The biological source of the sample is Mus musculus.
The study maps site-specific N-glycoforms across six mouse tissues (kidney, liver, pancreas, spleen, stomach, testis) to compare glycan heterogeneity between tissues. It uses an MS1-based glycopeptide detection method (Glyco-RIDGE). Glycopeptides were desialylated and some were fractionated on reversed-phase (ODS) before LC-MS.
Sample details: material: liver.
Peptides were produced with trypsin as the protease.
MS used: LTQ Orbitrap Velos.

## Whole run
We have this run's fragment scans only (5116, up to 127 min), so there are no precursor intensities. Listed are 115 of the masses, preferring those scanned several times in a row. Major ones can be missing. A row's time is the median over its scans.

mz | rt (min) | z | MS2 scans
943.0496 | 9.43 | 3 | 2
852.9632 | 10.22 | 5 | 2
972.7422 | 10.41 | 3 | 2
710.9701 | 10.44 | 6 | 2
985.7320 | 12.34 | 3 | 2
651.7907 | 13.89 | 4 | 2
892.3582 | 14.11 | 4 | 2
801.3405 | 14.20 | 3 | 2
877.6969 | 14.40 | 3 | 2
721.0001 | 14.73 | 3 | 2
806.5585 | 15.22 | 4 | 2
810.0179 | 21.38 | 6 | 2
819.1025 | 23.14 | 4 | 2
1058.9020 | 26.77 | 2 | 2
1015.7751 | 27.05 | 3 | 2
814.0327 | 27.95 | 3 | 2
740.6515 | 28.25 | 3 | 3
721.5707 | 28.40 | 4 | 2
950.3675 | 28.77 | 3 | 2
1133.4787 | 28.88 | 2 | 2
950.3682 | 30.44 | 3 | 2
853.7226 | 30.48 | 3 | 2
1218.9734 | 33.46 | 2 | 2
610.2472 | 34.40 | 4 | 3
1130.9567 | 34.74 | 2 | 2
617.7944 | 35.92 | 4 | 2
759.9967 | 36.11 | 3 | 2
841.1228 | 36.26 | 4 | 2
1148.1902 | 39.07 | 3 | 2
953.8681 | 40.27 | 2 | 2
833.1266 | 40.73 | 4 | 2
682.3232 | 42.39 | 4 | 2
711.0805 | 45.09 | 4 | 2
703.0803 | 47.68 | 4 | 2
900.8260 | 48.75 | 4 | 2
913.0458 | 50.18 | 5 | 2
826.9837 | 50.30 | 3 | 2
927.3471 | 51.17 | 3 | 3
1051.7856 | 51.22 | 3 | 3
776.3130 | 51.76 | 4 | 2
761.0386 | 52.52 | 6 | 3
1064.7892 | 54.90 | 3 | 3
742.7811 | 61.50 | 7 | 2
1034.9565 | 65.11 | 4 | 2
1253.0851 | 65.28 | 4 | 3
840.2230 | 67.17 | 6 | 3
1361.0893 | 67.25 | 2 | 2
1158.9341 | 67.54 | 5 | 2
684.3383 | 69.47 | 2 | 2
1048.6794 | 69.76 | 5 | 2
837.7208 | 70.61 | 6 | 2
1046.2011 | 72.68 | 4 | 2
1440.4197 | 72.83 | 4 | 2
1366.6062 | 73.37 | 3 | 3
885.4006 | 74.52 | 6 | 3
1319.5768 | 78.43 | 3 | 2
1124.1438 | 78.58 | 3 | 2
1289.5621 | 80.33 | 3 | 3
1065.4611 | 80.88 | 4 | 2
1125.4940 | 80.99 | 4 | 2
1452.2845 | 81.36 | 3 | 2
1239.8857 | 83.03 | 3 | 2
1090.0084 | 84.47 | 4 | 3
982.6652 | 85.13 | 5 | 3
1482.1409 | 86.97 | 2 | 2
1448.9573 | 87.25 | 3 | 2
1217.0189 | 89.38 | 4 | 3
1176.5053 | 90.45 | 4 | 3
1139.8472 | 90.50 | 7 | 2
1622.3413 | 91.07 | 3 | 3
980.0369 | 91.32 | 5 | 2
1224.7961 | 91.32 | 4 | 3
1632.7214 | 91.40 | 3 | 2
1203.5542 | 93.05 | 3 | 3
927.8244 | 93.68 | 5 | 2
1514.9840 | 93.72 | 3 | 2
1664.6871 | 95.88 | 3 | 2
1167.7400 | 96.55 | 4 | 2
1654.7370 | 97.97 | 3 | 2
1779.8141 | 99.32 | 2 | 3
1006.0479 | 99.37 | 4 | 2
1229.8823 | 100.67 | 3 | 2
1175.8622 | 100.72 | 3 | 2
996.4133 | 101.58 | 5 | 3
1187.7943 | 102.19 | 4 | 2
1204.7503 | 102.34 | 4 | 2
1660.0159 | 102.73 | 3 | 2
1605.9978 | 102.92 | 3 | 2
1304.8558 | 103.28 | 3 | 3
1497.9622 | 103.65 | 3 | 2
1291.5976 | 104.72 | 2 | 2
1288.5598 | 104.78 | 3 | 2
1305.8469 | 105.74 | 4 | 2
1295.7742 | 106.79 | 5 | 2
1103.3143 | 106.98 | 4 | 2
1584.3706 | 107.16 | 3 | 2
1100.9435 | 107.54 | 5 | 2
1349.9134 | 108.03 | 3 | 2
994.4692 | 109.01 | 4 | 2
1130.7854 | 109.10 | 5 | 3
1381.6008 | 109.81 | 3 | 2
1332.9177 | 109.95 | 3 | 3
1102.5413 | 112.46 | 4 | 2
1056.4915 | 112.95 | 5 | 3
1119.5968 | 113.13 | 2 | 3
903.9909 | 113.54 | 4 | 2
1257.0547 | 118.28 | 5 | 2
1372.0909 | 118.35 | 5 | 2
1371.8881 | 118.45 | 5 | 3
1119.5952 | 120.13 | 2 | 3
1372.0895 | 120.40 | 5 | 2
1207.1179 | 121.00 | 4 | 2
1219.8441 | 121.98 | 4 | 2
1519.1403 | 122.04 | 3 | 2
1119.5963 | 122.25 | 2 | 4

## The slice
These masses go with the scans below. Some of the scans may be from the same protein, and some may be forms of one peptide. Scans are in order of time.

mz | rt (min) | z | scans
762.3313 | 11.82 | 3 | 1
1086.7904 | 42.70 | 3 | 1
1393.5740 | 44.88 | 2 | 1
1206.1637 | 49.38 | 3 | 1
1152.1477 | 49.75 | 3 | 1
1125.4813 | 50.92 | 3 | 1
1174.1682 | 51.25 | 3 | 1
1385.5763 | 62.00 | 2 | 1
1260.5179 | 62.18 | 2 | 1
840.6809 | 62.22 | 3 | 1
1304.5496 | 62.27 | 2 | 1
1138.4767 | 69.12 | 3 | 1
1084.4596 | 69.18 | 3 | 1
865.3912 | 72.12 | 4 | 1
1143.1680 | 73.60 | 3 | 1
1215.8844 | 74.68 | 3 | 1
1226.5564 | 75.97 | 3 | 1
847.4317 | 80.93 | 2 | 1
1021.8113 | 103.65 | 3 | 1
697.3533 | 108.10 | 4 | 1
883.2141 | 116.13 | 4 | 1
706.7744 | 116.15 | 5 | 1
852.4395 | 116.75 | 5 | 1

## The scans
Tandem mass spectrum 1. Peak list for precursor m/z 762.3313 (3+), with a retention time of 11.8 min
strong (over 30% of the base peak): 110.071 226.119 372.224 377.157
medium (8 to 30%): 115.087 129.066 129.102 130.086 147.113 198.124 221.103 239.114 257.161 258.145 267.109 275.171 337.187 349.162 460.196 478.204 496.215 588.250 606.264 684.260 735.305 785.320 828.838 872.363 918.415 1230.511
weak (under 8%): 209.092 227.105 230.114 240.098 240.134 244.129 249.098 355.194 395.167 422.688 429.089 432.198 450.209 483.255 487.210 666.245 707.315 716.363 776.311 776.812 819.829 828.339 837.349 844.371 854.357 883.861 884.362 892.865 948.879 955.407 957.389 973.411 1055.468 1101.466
Potential peptides:
- [Gln->pyro-Glu]-QQHTQEHTQEHSDSQEPQK [very strong]
Labelled peaks: 110.071 imm H; 129.102 y1-18; 130.086 y1-17; 147.113 y1; 198.124 internal-PQ-28; 221.103 internal-HT-18; 226.119 internal-PQ; 230.114 internal-TQ; 239.114 internal-HT; 240.098 b2; 249.098 internal-EH-18; 257.161 y2-18; 258.145 y2-17; 267.109 internal-EH; 275.171 y2; 349.162 a3; 355.194 y3-17; 372.224 y3; 377.157 b3; 395.167 internal-QEH; 450.209 a4; 460.196 b4-18; 478.204 b4; 483.255 y4-18; 487.210 b8(2+); 496.215 internal-HTQE; 588.250 b5-18; 606.264 b5; 707.315 y12(2+); 716.363 y6; 735.305 b6; 776.311 b13-18(2+); 776.812 b13-17(2+); 785.320 b13(2+); 819.829 b14-18(2+); 828.838 b14(2+); 844.371 a7; 854.357 b7-18; 872.363 b7; 883.861 b15-18(2+); 884.362 b15-18(2+) iso1; 892.865 b15(2+); 918.415 y8; 948.879 b16-17(2+); 955.407 b8-18; 957.389 b16(2+); 973.411 b8; 1055.468 y9; 1101.466 b9; 1230.511 b10

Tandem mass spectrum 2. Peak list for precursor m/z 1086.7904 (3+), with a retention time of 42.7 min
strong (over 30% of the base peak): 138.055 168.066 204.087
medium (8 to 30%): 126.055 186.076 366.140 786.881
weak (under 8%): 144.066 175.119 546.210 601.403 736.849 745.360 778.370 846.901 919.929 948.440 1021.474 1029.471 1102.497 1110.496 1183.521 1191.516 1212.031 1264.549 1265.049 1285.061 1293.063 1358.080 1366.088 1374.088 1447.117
Potential peptides:
- NRC[Carbamidomethyl]DNNDTIIVR, carrying an N-glycan of composition HexNAc4Hex5Fuc1 (+1768.640 Da) at an undetermined site [strong]
Labelled peaks: 138.055 HexNAc fragment; 144.066 HexNAc fragment; 168.066 HexNAc-2H2O; 175.119 y1; 186.076 HexNAc-H2O; 204.087 HexNAc; 366.140 HexHexNAc; 546.210 b4; 601.403 y5; 745.360 Y0(2+); 846.901 Y1(2+); 919.929 Y1+Fuc(2+); 948.440 Y2(2+); 1021.474 Y2+Fuc(2+); 1029.471 Y3(2+); 1110.496 Y4(2+); 1191.516 Y5(2+)

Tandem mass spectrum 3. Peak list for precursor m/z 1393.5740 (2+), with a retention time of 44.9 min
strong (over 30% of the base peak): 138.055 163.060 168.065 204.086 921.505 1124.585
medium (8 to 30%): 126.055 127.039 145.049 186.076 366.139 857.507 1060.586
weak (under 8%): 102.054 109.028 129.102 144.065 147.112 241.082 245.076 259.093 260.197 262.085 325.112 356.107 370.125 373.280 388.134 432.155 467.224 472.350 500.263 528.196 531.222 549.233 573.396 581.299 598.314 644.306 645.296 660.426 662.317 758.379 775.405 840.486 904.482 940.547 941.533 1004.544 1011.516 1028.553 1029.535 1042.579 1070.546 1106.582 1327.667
Potential peptides:
- N[Glycan:HexNAc2Hex9]M[Oxidation]STVLLK [strong]
Labelled peaks: 129.102 y1-18; 138.055 HexNAc fragment; 144.065 HexNAc fragment; 147.112 y1; 168.065 HexNAc-2H2O; 186.076 HexNAc-H2O; 204.086 HexNAc; 260.197 y2; 262.085 b2; 366.139 HexHexNAc; 373.280 y3; 432.155 b4-18; 472.350 y4; 528.196 Hex2HexNAc; 531.222 b5-18; 549.233 b5; 573.396 y5; 598.314 b6-64; 644.306 b6-18; 645.296 b6-17; 660.426 y6; 662.317 b6; 758.379 b7-17; 775.405 b7; 921.505 Y0; 1124.585 Y1; 1327.667 Y2

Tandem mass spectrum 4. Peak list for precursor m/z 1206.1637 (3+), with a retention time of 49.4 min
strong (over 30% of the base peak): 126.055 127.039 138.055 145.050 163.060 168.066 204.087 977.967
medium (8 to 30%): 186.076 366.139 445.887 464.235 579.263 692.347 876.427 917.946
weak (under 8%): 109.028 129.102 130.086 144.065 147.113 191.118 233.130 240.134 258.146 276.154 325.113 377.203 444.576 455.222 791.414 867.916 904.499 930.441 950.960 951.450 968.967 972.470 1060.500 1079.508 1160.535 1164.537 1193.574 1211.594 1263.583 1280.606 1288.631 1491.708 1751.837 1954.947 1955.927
Potential peptides:
- KTN[Glycan:HexNAc2Hex9]QSC[Carbamidomethyl]ELVIDSTEK [strong]
Labelled peaks: 129.102 y1-18; 130.086 y1-17; 138.055 HexNAc fragment; 144.065 HexNAc fragment; 147.113 y1; 168.066 HexNAc-2H2O; 186.076 HexNAc-H2O; 204.087 HexNAc; 258.146 y2-18; 276.154 y2; 366.139 HexHexNAc; 377.203 y3; 455.222 b4-17; 464.235 y4; 579.263 y5; 692.347 y6; 791.414 y7; 876.427 Y0(2+); 904.499 y8; 977.967 Y1(2+); 1079.508 Y2(2+); 1160.535 Y3(2+); 1193.574 y10; 1263.583 y11-17; 1280.606 y11; 1288.631 b11; 1751.837 Y0

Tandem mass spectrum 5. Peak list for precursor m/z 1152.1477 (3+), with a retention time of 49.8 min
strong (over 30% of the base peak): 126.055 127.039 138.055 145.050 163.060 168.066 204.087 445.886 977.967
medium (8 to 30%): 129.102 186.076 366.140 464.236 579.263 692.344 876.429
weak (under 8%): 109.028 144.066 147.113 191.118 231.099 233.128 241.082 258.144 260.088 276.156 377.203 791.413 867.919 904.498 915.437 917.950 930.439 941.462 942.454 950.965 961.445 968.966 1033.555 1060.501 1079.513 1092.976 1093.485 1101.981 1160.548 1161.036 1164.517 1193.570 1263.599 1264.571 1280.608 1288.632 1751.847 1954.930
Potential peptides:
- KTN[Glycan:HexNAc2Hex8]QSC[Carbamidomethyl]ELVIDSTEK [strong]
Labelled peaks: 129.102 y1-18; 138.055 HexNAc fragment; 144.066 HexNAc fragment; 147.113 y1; 168.066 HexNAc-2H2O; 186.076 HexNAc-H2O; 204.087 HexNAc; 231.099 internal-TE; 258.144 y2-18; 276.156 y2; 366.140 HexHexNAc; 377.203 y3; 464.236 y4; 579.263 y5; 692.344 y6; 791.413 y7; 876.429 Y0(2+); 904.498 y8; 961.445 b8; 977.967 Y1(2+); 1033.555 y9; 1060.501 b9; 1079.513 Y2(2+); 1160.548 Y3(2+); 1193.570 y10; 1280.608 y11; 1288.632 b11; 1751.847 Y0; 1954.930 Y1

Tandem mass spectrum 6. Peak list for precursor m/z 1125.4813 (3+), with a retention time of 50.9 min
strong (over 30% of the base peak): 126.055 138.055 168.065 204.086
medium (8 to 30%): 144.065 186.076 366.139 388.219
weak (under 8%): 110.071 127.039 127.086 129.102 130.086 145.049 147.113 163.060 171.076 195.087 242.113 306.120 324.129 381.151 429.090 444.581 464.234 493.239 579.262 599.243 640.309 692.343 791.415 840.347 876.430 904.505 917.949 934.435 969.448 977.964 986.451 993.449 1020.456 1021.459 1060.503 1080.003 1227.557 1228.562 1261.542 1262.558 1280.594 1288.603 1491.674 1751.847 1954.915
Potential peptides:
- KTN[Glycan:HexNAc4Hex5]QSC[Carbamidomethyl]ELVIDSTEK [strong]
Labelled peaks: 129.102 y1-18; 130.086 y1-17; 138.055 HexNAc fragment; 144.065 HexNAc fragment; 147.113 y1; 168.065 HexNAc-2H2O; 186.076 HexNAc-H2O; 204.086 HexNAc; 366.139 HexHexNAc; 464.234 y4; 579.262 y5; 692.343 y6; 791.415 y7; 876.430 Y0(2+); 904.505 y8; 977.964 Y1(2+); 1060.503 b9; 1280.594 y11; 1288.603 b11; 1751.847 Y0; 1954.915 Y1

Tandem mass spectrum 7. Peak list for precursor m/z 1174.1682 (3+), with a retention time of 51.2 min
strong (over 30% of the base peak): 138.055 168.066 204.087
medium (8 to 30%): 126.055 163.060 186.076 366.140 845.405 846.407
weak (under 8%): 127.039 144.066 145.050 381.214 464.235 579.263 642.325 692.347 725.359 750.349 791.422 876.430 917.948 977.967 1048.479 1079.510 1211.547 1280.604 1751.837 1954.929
Potential peptides:
- KTNQSC[Carbamidomethyl]ELVIDSTEK, glycosylated (about 1769 Da of glycan, composition uncertain) [strong]
Labelled peaks: 138.055 HexNAc fragment; 144.066 HexNAc fragment; 168.066 HexNAc-2H2O; 186.076 HexNAc-H2O; 204.087 HexNAc; 366.140 HexHexNAc; 464.235 y4; 579.263 y5; 692.347 y6; 791.422 y7; 876.430 Y0(2+); 977.967 Y1(2+); 1079.510 Y2(2+); 1280.604 y11; 1751.837 Y0; 1954.929 Y1

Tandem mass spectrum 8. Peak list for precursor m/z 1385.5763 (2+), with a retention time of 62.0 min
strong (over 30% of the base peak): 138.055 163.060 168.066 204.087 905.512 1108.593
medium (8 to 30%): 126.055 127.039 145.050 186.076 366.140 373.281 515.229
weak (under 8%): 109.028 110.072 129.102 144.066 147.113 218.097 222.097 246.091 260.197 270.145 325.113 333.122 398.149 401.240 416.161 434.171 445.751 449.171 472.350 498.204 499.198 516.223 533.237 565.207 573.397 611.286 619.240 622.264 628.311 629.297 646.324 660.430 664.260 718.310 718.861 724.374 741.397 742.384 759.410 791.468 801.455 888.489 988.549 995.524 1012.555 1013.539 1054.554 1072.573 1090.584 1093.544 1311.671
Potential peptides:
- N[Glycan:HexNAc2Hex9]MSTVLLK [strong]
Labelled peaks: 129.102 y1-18; 138.055 HexNAc fragment; 144.066 HexNAc fragment; 147.113 y1; 168.066 HexNAc-2H2O; 186.076 HexNAc-H2O; 204.087 HexNAc; 218.097 a2; 246.091 b2; 260.197 y2; 333.122 b3; 366.140 HexHexNAc; 373.281 y3; 401.240 internal-STVL; 416.161 b4-18; 434.171 b4; 472.350 y4; 515.229 b5-18; 533.237 b5; 573.397 y5; 628.311 b6-18; 629.297 b6-17; 646.324 b6; 660.430 y6; 741.397 b7-18; 742.384 b7-17; 759.410 b7; 791.468 y7; 905.512 Y0; 1108.593 Y1; 1311.671 Y2

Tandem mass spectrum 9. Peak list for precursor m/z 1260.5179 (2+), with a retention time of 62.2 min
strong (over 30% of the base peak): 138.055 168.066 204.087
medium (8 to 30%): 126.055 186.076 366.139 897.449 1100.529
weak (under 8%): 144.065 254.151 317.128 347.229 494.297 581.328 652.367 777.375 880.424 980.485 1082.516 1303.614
Potential peptides:
- MN[Glycan:HexNAc4Hex5]ASFSLK [strong]
Labelled peaks: 138.055 HexNAc fragment; 144.065 HexNAc fragment; 168.066 HexNAc-2H2O; 186.076 HexNAc-H2O; 204.087 HexNAc; 317.128 b3; 347.229 y3; 366.139 HexHexNAc; 494.297 y4; 581.328 y5; 652.367 y6; 897.449 Y0; 1100.529 Y1; 1303.614 Y2

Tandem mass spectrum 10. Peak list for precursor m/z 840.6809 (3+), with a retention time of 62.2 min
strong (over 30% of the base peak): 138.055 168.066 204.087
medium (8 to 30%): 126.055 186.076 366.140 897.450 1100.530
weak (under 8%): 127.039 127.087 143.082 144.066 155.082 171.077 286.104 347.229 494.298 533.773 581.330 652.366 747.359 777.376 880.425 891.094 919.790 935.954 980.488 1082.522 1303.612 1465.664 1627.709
Potential peptides:
- MN[Glycan:HexNAc4Hex5]ASFSLK [strong]
Labelled peaks: 138.055 HexNAc fragment; 144.066 HexNAc fragment; 168.066 HexNAc-2H2O; 186.076 HexNAc-H2O; 204.087 HexNAc; 347.229 y3; 366.140 HexHexNAc; 494.298 y4; 581.330 y5; 652.366 y6; 897.450 Y0; 1100.530 Y1; 1303.612 Y2; 1465.664 Y3; 1627.709 Y4

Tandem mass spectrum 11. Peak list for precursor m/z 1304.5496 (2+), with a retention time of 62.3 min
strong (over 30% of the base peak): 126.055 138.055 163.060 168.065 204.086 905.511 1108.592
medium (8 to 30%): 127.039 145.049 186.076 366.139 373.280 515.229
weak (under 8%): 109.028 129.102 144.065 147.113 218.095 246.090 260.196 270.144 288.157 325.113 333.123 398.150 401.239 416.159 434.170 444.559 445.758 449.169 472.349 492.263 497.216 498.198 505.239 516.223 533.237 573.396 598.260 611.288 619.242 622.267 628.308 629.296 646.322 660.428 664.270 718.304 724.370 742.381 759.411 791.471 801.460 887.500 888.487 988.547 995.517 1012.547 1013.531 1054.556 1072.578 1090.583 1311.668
Potential peptides:
- N[Glycan:HexNAc2Hex8]MSTVLLK [strong]
Labelled peaks: 129.102 y1-18; 138.055 HexNAc fragment; 144.065 HexNAc fragment; 147.113 y1; 168.065 HexNAc-2H2O; 186.076 HexNAc-H2O; 204.086 HexNAc; 218.095 a2; 246.090 b2; 260.196 y2; 270.144 internal-STV-18; 288.157 internal-STV; 333.123 b3; 366.139 HexHexNAc; 373.280 y3; 401.239 internal-STVL; 416.159 b4-18; 434.170 b4; 472.349 y4; 515.229 b5-18; 533.237 b5; 573.396 y5; 628.308 b6-18; 629.296 b6-17; 646.322 b6; 660.428 y6; 742.381 b7-17; 759.411 b7; 791.471 y7; 905.511 Y0; 1108.592 Y1; 1311.668 Y2

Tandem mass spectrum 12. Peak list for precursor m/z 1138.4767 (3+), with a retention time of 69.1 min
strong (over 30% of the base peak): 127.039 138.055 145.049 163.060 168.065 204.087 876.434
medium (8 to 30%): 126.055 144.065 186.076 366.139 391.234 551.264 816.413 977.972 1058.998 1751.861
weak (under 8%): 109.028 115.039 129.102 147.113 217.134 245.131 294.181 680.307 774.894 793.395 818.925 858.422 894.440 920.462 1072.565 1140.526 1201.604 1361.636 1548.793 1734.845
Potential peptides:
- DIGRN[Glycan:HexNAc2Hex9]VTIEC[Carbamidomethyl]PFK [strong]
Labelled peaks: 129.102 y1-18; 138.055 HexNAc fragment; 144.065 HexNAc fragment; 147.113 y1; 168.065 HexNAc-2H2O; 186.076 HexNAc-H2O; 204.087 HexNAc; 217.134 internal-PF-28; 245.131 internal-PF; 294.181 y2; 366.139 HexHexNAc; 391.234 y3; 551.264 y4; 680.307 y5; 774.894 Y0(2+); 793.395 y6; 876.434 y7-18; 894.440 y7; 977.972 Y2(2+); 1058.998 Y3(2+); 1548.793 Y0; 1751.861 Y1

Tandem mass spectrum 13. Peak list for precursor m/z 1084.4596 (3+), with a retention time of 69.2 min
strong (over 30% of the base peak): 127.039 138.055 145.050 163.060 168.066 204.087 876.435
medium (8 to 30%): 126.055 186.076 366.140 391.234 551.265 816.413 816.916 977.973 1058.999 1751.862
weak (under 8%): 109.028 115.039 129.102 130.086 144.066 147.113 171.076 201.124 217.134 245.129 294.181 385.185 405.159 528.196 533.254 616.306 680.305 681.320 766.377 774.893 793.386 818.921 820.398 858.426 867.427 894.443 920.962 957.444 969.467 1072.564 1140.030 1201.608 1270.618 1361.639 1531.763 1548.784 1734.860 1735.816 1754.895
Potential peptides:
- DIGRN[Glycan:HexNAc2Hex8]VTIEC[Carbamidomethyl]PFK [strong]
Labelled peaks: 129.102 y1-18; 130.086 y1-17; 138.055 HexNAc fragment; 144.066 HexNAc fragment; 147.113 y1; 168.066 HexNAc-2H2O; 186.076 HexNAc-H2O; 201.124 a2; 204.087 HexNAc; 217.134 internal-PF-28; 245.129 internal-PF; 294.181 y2; 366.140 HexHexNAc; 391.234 y3; 405.159 internal-C[Carbamidomethyl]PF; 528.196 Hex2HexNAc; 533.254 y4-18; 551.265 y4; 680.305 y5; 774.893 Y0(2+); 793.386 y6; 876.435 y7-18; 894.443 y7; 977.973 Y2(2+); 1058.999 Y3(2+); 1140.030 Y4(2+); 1548.784 Y0; 1751.862 Y1

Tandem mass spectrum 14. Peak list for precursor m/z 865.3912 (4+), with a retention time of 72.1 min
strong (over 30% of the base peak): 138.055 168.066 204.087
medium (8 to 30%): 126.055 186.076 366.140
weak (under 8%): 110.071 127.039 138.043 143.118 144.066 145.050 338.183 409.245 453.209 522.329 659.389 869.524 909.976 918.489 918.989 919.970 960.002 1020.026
Potential peptides:
- LSHDGN[Glycan:HexNAc4Hex5]ETLPLHLYVK [strong]
Labelled peaks: 110.071 imm H; 138.055 HexNAc fragment; 144.066 HexNAc fragment; 168.066 HexNAc-2H2O; 186.076 HexNAc-H2O; 204.087 HexNAc; 338.183 b3; 366.140 HexHexNAc; 409.245 y3; 453.209 b4; 522.329 y4; 659.389 y5; 869.524 y7; 918.489 Y0(2+); 918.989 Y0(2+) iso1; 1020.026 Y1(2+)

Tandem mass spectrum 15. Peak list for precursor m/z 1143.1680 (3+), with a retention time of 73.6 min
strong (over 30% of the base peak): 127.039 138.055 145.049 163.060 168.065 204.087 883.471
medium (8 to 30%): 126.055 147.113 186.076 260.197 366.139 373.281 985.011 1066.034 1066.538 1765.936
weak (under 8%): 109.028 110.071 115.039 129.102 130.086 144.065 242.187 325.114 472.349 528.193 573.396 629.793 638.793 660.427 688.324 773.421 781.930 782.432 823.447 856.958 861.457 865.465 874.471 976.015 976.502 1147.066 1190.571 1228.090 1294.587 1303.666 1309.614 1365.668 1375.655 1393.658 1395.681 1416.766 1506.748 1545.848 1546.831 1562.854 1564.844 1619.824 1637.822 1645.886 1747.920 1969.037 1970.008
Potential peptides:
- TSEALRN[Glycan:HexNAc2Hex9]MSTVLLK [strong]
Labelled peaks: 129.102 y1-18; 130.086 y1-17; 138.055 HexNAc fragment; 144.065 HexNAc fragment; 147.113 y1; 168.065 HexNAc-2H2O; 186.076 HexNAc-H2O; 204.087 HexNAc; 242.187 y2-18; 260.197 y2; 366.139 HexHexNAc; 373.281 y3; 472.349 y4; 528.193 Hex2HexNAc; 573.396 y5; 660.427 y6; 781.930 Y0(2+); 782.432 Y0(2+) iso1; 883.471 Y1(2+); 985.011 Y2(2+); 1066.034 Y3(2+); 1066.538 Y3(2+) iso1; 1147.066 Y4(2+); 1228.090 Y5(2+); 1303.666 b12; 1562.854 Y0; 1765.936 Y1

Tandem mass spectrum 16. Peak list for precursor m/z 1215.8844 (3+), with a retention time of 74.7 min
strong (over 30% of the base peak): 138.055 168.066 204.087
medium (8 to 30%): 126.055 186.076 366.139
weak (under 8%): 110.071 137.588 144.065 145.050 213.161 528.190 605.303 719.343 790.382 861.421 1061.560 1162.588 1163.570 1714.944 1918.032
Potential peptides:
- VLLNLTTVAANHGYTK with an N-glycan of about 1931 Da, composition not settled [strong]
Labelled peaks: 110.071 imm H; 138.055 HexNAc fragment; 144.065 HexNAc fragment; 168.066 HexNAc-2H2O; 186.076 HexNAc-H2O; 204.087 HexNAc; 213.161 b2; 366.139 HexHexNAc; 528.190 Hex2HexNAc; 605.303 y5; 719.343 y6; 790.382 y7; 861.421 y8; 1162.588 y11; 1714.944 Y0; 1918.032 Y1

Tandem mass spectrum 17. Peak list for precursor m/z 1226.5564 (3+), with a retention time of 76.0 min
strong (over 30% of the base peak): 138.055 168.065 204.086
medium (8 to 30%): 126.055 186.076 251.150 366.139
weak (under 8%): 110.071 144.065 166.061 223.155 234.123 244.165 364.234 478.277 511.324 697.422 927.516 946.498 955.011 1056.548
Potential peptides:
- LHINYNNLTESVGPLPK plus an N-glycan near 1769 Da; its composition is open [strong]
Labelled peaks: 110.071 imm H; 138.055 HexNAc fragment; 144.065 HexNAc fragment; 168.065 HexNAc-2H2O; 186.076 HexNAc-H2O; 204.086 HexNAc; 223.155 a2; 244.165 y2; 251.150 b2; 364.234 b3; 366.139 HexHexNAc; 478.277 b4; 511.324 y5; 697.422 y7; 927.516 y9; 955.011 Y0(2+); 1056.548 Y1(2+)

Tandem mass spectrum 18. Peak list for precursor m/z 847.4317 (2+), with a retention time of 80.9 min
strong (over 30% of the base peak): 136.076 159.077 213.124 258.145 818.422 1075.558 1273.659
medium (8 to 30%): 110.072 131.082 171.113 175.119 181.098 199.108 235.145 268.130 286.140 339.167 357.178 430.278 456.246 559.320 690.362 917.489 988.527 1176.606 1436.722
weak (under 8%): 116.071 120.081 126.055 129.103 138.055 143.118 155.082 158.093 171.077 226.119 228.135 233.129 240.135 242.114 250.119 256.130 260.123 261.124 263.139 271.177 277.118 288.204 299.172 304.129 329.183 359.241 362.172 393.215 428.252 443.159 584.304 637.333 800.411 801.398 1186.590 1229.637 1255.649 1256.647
Potential peptides:
- SAVYPTSAVQMEAALR [very strong]
Labelled peaks: 131.082 a2; 136.076 imm Y; 143.118 internal-AV-28; 158.093 y1-17; 159.077 b2; 171.113 internal-AV; 175.119 y1; 181.098 internal-PT-18; 199.108 internal-PT; 228.135 internal-VQ; 233.129 internal-YP-28; 235.145 internal-VY-28; 240.135 b3-18; 242.114 internal-TSA-18; 258.145 b3; 260.123 internal-TSA; 261.124 internal-YP; 263.139 internal-VY; 268.130 internal-PTS-18; 271.177 y2-17; 286.140 internal-PTS; 288.204 y2; 299.172 internal-AVQ; 357.178 internal-PTSA; 359.241 y3; 362.172 internal-YPT; 430.278 y4; 456.246 internal-PTSAV; 559.320 y5; 584.304 internal-PTSAVQ; 637.333 y12(2+); 690.362 y6; 800.411 y7-18; 801.398 y7-17; 818.422 y7; 917.489 y8; 988.527 y9; 1075.558 y10; 1176.606 y11; 1255.649 y12-18; 1256.647 y12-18 iso1; 1273.659 y12; 1436.722 y13

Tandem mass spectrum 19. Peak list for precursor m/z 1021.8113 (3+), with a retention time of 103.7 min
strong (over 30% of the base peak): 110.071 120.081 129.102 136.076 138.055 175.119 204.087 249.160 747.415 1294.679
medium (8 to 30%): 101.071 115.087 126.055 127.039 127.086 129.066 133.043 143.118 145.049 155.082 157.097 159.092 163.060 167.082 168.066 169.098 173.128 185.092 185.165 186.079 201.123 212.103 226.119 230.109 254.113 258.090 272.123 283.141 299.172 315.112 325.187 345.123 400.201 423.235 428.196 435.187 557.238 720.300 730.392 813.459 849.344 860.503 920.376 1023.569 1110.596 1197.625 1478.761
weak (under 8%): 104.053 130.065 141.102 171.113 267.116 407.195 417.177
Potential peptides:
- YIPC[Carbamidomethyl]GIEYEATQC[Carbamidomethyl]PSPSSYIPNLFTR [strong]
Labelled peaks: 101.071 imm Q; 120.081 imm F; 133.043 imm C(cam); 136.076 imm Y; 175.119 y1; 249.160 a2; 254.113 internal-SPS-18; 272.123 internal-SPS; 315.112 internal-PC[Carbamidomethyl]G; 325.187 internal-IPN; 345.123 internal-C[Carbamidomethyl]PS; 423.235 y3; 428.196 internal-IPC[Carbamidomethyl]G; 435.187 internal-PSSY; 557.238 internal-PC[Carbamidomethyl]GIE; 720.300 internal-PC[Carbamidomethyl]GIEY; 730.392 y6-17; 747.415 y6; 860.503 y7; 1023.569 y8; 1110.596 y9; 1197.625 y10; 1294.679 y11; 1478.761 y13

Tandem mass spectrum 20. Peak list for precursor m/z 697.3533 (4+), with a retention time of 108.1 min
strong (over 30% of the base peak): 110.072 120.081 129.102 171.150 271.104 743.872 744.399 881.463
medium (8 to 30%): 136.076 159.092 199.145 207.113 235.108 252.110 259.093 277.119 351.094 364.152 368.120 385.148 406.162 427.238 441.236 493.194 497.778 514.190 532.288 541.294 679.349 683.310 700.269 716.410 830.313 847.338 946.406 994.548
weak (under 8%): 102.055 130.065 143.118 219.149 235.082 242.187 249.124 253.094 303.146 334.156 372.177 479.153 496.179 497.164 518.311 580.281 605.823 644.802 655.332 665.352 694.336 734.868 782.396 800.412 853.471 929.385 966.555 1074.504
Potential peptides:
- VVYRPEHISFEELLKVFWENHD [very strong]
Labelled peaks: 102.055 imm E; 110.072 imm H; 120.081 imm F; 136.076 imm Y; 159.092 imm W; 171.150 a2; 199.145 b2; 207.113 internal-SF-28; 235.108 internal-SF; 242.187 internal-LK; 249.124 internal-FE-28; 252.110 internal-NH; 253.094 y2-18; 259.093 internal-EE; 271.104 y2; 277.119 internal-FE; 334.156 internal-FW; 364.152 internal-SFE; 368.120 y3-17; 372.177 internal-EEL; 385.148 y3; 406.162 internal-FEE; 441.236 b7(2+); 493.194 internal-SFEE; 496.179 y4-18; 497.164 y4-17; 497.778 b8(2+); 514.190 y4; 518.311 b4; 532.288 b9-18(2+); 541.294 b9(2+); 605.823 b10-18(2+); 679.349 b11(2+); 700.269 y5; 716.410 a6; 734.868 b12-18(2+); 743.872 b12(2+); 744.399 b6; 800.412 b13(2+); 830.313 y6-17; 847.338 y6; 853.471 a7; 881.463 b7; 929.385 y7-17; 946.406 y7; 966.555 a8; 994.548 b8; 1074.504 y8

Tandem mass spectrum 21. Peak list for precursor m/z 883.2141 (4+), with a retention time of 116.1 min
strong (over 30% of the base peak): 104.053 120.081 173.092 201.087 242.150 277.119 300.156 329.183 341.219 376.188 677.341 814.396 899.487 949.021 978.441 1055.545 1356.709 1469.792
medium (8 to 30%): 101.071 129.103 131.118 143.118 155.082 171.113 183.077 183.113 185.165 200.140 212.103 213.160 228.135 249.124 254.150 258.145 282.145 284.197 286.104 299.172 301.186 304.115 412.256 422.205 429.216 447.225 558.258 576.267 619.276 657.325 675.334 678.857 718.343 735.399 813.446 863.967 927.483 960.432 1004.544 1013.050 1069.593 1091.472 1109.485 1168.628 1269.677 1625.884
Potential peptides:
- EAVFEVSDTMIAVLQVATGVISTLQIHRENMK [very strong]
Labelled peaks: 101.071 imm Q; 104.053 imm M; 120.081 imm F; 129.103 y1-18; 143.118 internal-AV-28; 171.113 internal-AV; 173.092 a2; 183.077 b2-18; 185.165 internal-VL-28; 200.140 internal-QV-28; 201.087 b2; 213.160 internal-VL; 228.135 internal-QV; 242.150 internal-LQ; 249.124 internal-FE-28; 258.145 internal-TGV; 277.119 internal-FE; 282.145 b3-18; 284.197 internal-IAV; 286.104 internal-SDT-18; 299.172 internal-QVA; 300.156 b3; 304.115 internal-SDT; 329.183 internal-VATG; 341.219 internal-VLQ; 376.188 internal-VFE; 412.256 internal-AVLQ; 429.216 b4-18; 447.225 b4; 558.258 b5-18; 576.267 b5; 657.325 b6-18; 675.334 b6; 677.341 y5; 678.857 y11(2+); 735.399 y12(2+); 813.446 y14(2+); 814.396 y6; 863.967 y15(2+); 899.487 y16(2+); 927.483 y7; 949.021 y17(2+); 960.432 b9-18; 978.441 b9; 1004.544 y18-17(2+); 1013.050 y18(2+); 1055.545 y8; 1069.593 y19(2+); 1091.472 b10-18; 1109.485 b10; 1168.628 y9; 1269.677 y10; 1356.709 y11; 1469.792 y12; 1625.884 y14

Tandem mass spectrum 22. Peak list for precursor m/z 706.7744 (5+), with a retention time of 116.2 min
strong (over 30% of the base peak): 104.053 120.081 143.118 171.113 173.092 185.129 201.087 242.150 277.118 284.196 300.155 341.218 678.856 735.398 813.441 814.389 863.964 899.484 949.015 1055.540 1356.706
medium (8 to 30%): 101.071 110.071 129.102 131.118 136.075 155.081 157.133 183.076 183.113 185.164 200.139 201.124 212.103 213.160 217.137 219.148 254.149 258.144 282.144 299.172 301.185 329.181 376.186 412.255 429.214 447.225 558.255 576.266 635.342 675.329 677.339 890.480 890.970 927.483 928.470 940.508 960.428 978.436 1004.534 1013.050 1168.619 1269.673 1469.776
Same neutral mass as scan 21, at another charge and at about the same time. Recurring here: scan 21's y11(2+), y12, y12(2+), y14(2+), y15(2+), y16(2+), y17(2+) and y18(2+).
Potential peptides:
- EAVFEVSDTMIAVLQVATGVISTLQIHRENMK [very strong]
Labelled peaks: 101.071 imm Q; 104.053 imm M; 110.071 imm H; 120.081 imm F; 129.102 y1-18; 143.118 internal-AV-28; 157.133 internal-IA-28; 171.113 internal-AV; 173.092 a2; 183.076 b2-18; 183.113 internal-IS-18; 185.129 internal-IA; 185.164 internal-VL-28; 201.087 b2; 201.124 internal-IS; 213.160 internal-VL; 242.150 internal-LQ; 258.144 internal-TGV; 277.118 internal-FE; 282.144 b3-18; 284.196 internal-IAV; 299.172 internal-QVA; 300.155 b3; 329.181 internal-VATG; 341.218 internal-VLQ; 376.186 internal-VFE; 412.255 internal-AVLQ; 429.214 b4-18; 447.225 b4; 558.255 b5-18; 576.266 b5; 635.342 y10(2+); 675.329 b6; 677.339 y5; 678.856 y11(2+); 735.398 y12(2+); 813.441 y14(2+); 814.389 y6; 863.964 y15(2+); 890.480 y16-18(2+); 890.970 y16-17(2+); 899.484 y16(2+); 927.483 y7; 940.508 y17-17(2+); 949.015 y17(2+); 960.428 b9-18; 978.436 b9; 1004.534 y18-17(2+); 1013.050 y18(2+); 1055.540 y8; 1168.619 y9; 1269.673 y10; 1356.706 y11; 1469.776 y12

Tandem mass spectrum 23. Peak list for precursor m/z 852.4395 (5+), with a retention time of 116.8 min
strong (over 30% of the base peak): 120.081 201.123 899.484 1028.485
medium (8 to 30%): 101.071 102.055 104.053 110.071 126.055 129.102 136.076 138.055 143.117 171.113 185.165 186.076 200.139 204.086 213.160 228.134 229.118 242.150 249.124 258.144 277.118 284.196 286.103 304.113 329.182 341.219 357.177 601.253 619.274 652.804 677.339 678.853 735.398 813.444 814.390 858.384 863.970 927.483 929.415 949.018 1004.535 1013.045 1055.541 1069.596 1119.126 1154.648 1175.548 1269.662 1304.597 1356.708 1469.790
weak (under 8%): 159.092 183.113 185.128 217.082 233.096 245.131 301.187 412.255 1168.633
Against scan 22, the neutral mass is about 728.33 Da heavier. Recurring here: that scan's y11(2+), y12, y12(2+), y14(2+), y15(2+), y16(2+), y17(2+) and y18(2+). Moved by the same mass: that scan's b2 to 929.415 (b8 here), b3 to 1028.485 (b9 here), b4 to 1175.548 (b10 here), b5 to 1304.597 (b11 here).
Potential peptides:
- DLQEDKEAVFEVSDTMIAVLQVATGVISTLQIHRENMK [very strong]
Labelled peaks: 101.071 imm Q; 102.055 imm E; 104.053 imm M; 110.071 imm H; 120.081 imm F; 129.102 y1-18; 143.117 internal-AV-28; 171.113 internal-AV; 185.128 internal-IA; 185.165 internal-VL-28; 200.139 internal-QV-28; 201.123 a2; 213.160 internal-VL; 217.082 internal-DT; 228.134 internal-QV; 229.118 b2; 233.096 internal-TM; 242.150 internal-LQ; 245.131 internal-MI; 249.124 internal-FE-28; 258.144 internal-KE; 277.118 internal-FE; 284.196 internal-IAV; 286.103 internal-SDT-18; 304.113 internal-SDT; 329.182 a3; 341.219 internal-VLQ; 357.177 b3; 412.255 internal-AVLQ; 601.253 b5; 652.804 b11(2+); 677.339 y5; 678.853 y11(2+); 735.398 y12(2+); 813.444 y14(2+); 814.390 y6; 858.384 b7; 863.970 y15(2+); 899.484 y16(2+); 927.483 y7; 929.415 b8; 949.018 y17(2+); 1004.535 y18-17(2+); 1013.045 y18(2+); 1028.485 b9; 1055.541 y8; 1069.596 y19(2+); 1119.126 y20(2+); 1154.648 y21(2+); 1168.633 y9; 1175.548 b10; 1269.662 y10; 1304.597 b11; 1356.708 y11; 1469.790 y12

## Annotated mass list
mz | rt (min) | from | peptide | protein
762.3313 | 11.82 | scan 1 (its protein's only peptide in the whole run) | [Gln->pyro-Glu]-QQHTQEHTQEHSDSQEPQK | Pex26 (rests on one peptide)
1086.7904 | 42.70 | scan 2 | NRC[Carbamidomethyl]DNNDTIIVR, carrying an N-glycan of composition HexNAc4Hex5Fuc1 (+1768.640 Da) at an undetermined site | Stab2
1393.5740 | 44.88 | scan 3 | N[Glycan:HexNAc2Hex9]M[Oxidation]STVLLK | Ugt1a5
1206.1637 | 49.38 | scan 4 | KTN[Glycan:HexNAc2Hex9]QSC[Carbamidomethyl]ELVIDSTEK | Pigr
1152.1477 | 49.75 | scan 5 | KTN[Glycan:HexNAc2Hex8]QSC[Carbamidomethyl]ELVIDSTEK | Pigr
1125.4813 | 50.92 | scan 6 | KTN[Glycan:HexNAc4Hex5]QSC[Carbamidomethyl]ELVIDSTEK | Pigr
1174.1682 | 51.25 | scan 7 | KTNQSC[Carbamidomethyl]ELVIDSTEK, glycosylated (about 1769 Da of glycan, composition uncertain) | Pigr
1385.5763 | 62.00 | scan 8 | N[Glycan:HexNAc2Hex9]MSTVLLK | Ugt1a5
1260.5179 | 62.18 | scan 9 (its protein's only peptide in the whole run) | MN[Glycan:HexNAc4Hex5]ASFSLK | Enpp1 (rests on one peptide)
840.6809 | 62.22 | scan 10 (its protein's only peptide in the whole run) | MN[Glycan:HexNAc4Hex5]ASFSLK | Enpp1 (rests on one peptide)
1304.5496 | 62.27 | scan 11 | N[Glycan:HexNAc2Hex8]MSTVLLK | Ugt1a5
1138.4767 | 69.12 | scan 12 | DIGRN[Glycan:HexNAc2Hex9]VTIEC[Carbamidomethyl]PFK | Pigr
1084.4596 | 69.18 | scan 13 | DIGRN[Glycan:HexNAc2Hex8]VTIEC[Carbamidomethyl]PFK | Pigr
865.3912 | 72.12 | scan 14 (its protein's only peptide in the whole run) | LSHDGN[Glycan:HexNAc4Hex5]ETLPLHLYVK | Plxnb2 (rests on one peptide)
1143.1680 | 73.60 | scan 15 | TSEALRN[Glycan:HexNAc2Hex9]MSTVLLK | Ugt1a5
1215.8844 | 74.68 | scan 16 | VLLNLTTVAANHGYTK plus an N-glycan near 1931 Da; its composition is open | Stab2
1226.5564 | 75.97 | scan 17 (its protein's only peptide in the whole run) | LHINYNNLTESVGPLPK, glycosylated (about 1769 Da of glycan, composition uncertain) | Lum (rests on one peptide)
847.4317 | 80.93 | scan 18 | SAVYPTSAVQMEAALR | Msra
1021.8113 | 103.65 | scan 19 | YIPC[Carbamidomethyl]GIEYEATQC[Carbamidomethyl]PSPSSYIPNLFTR | Ugt1a5
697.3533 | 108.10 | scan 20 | VVYRPEHISFEELLKVFWENHD | Msra
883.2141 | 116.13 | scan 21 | EAVFEVSDTMIAVLQVATGVISTLQIHRENMK | Asl
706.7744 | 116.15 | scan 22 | EAVFEVSDTMIAVLQVATGVISTLQIHRENMK | Asl
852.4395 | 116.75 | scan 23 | DLQEDKEAVFEVSDTMIAVLQVATGVISTLQIHRENMK | Asl

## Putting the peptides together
- Scans 2 and 16: 2 peptides of Stabilin-2 (Stab2, Q8R4U0). These scans cover residues 1278-1289 and 1747-1762 of its 2559 residues.
- Scans 3, 8, 11, 15 and 19: 3 peptides of UDP-glucuronosyltransferase (Ugt1a5, B2RT14). These scans cover residues 108-121 and 170-195 of its 529 residues.
- Scans 4, 5, 6, 7, 12 and 13: 2 peptides of Polymeric immunoglobulin receptor (Pigr, O70570). These scans cover residues 143-155 and 168-182 of its 771 residues.
- Scans 18 and 20: 2 peptides of Mitochondrial peptide methionine sulfoxide reductase (Msra, Q9D6Y7). These scans cover residues 119-140 and 157-172 of its 233 residues.
- Scans 21, 22 and 23: 2 peptides of Argininosuccinate lyase (Asl, Q91YI0). These scans cover residues 324-361 of its 464 residues.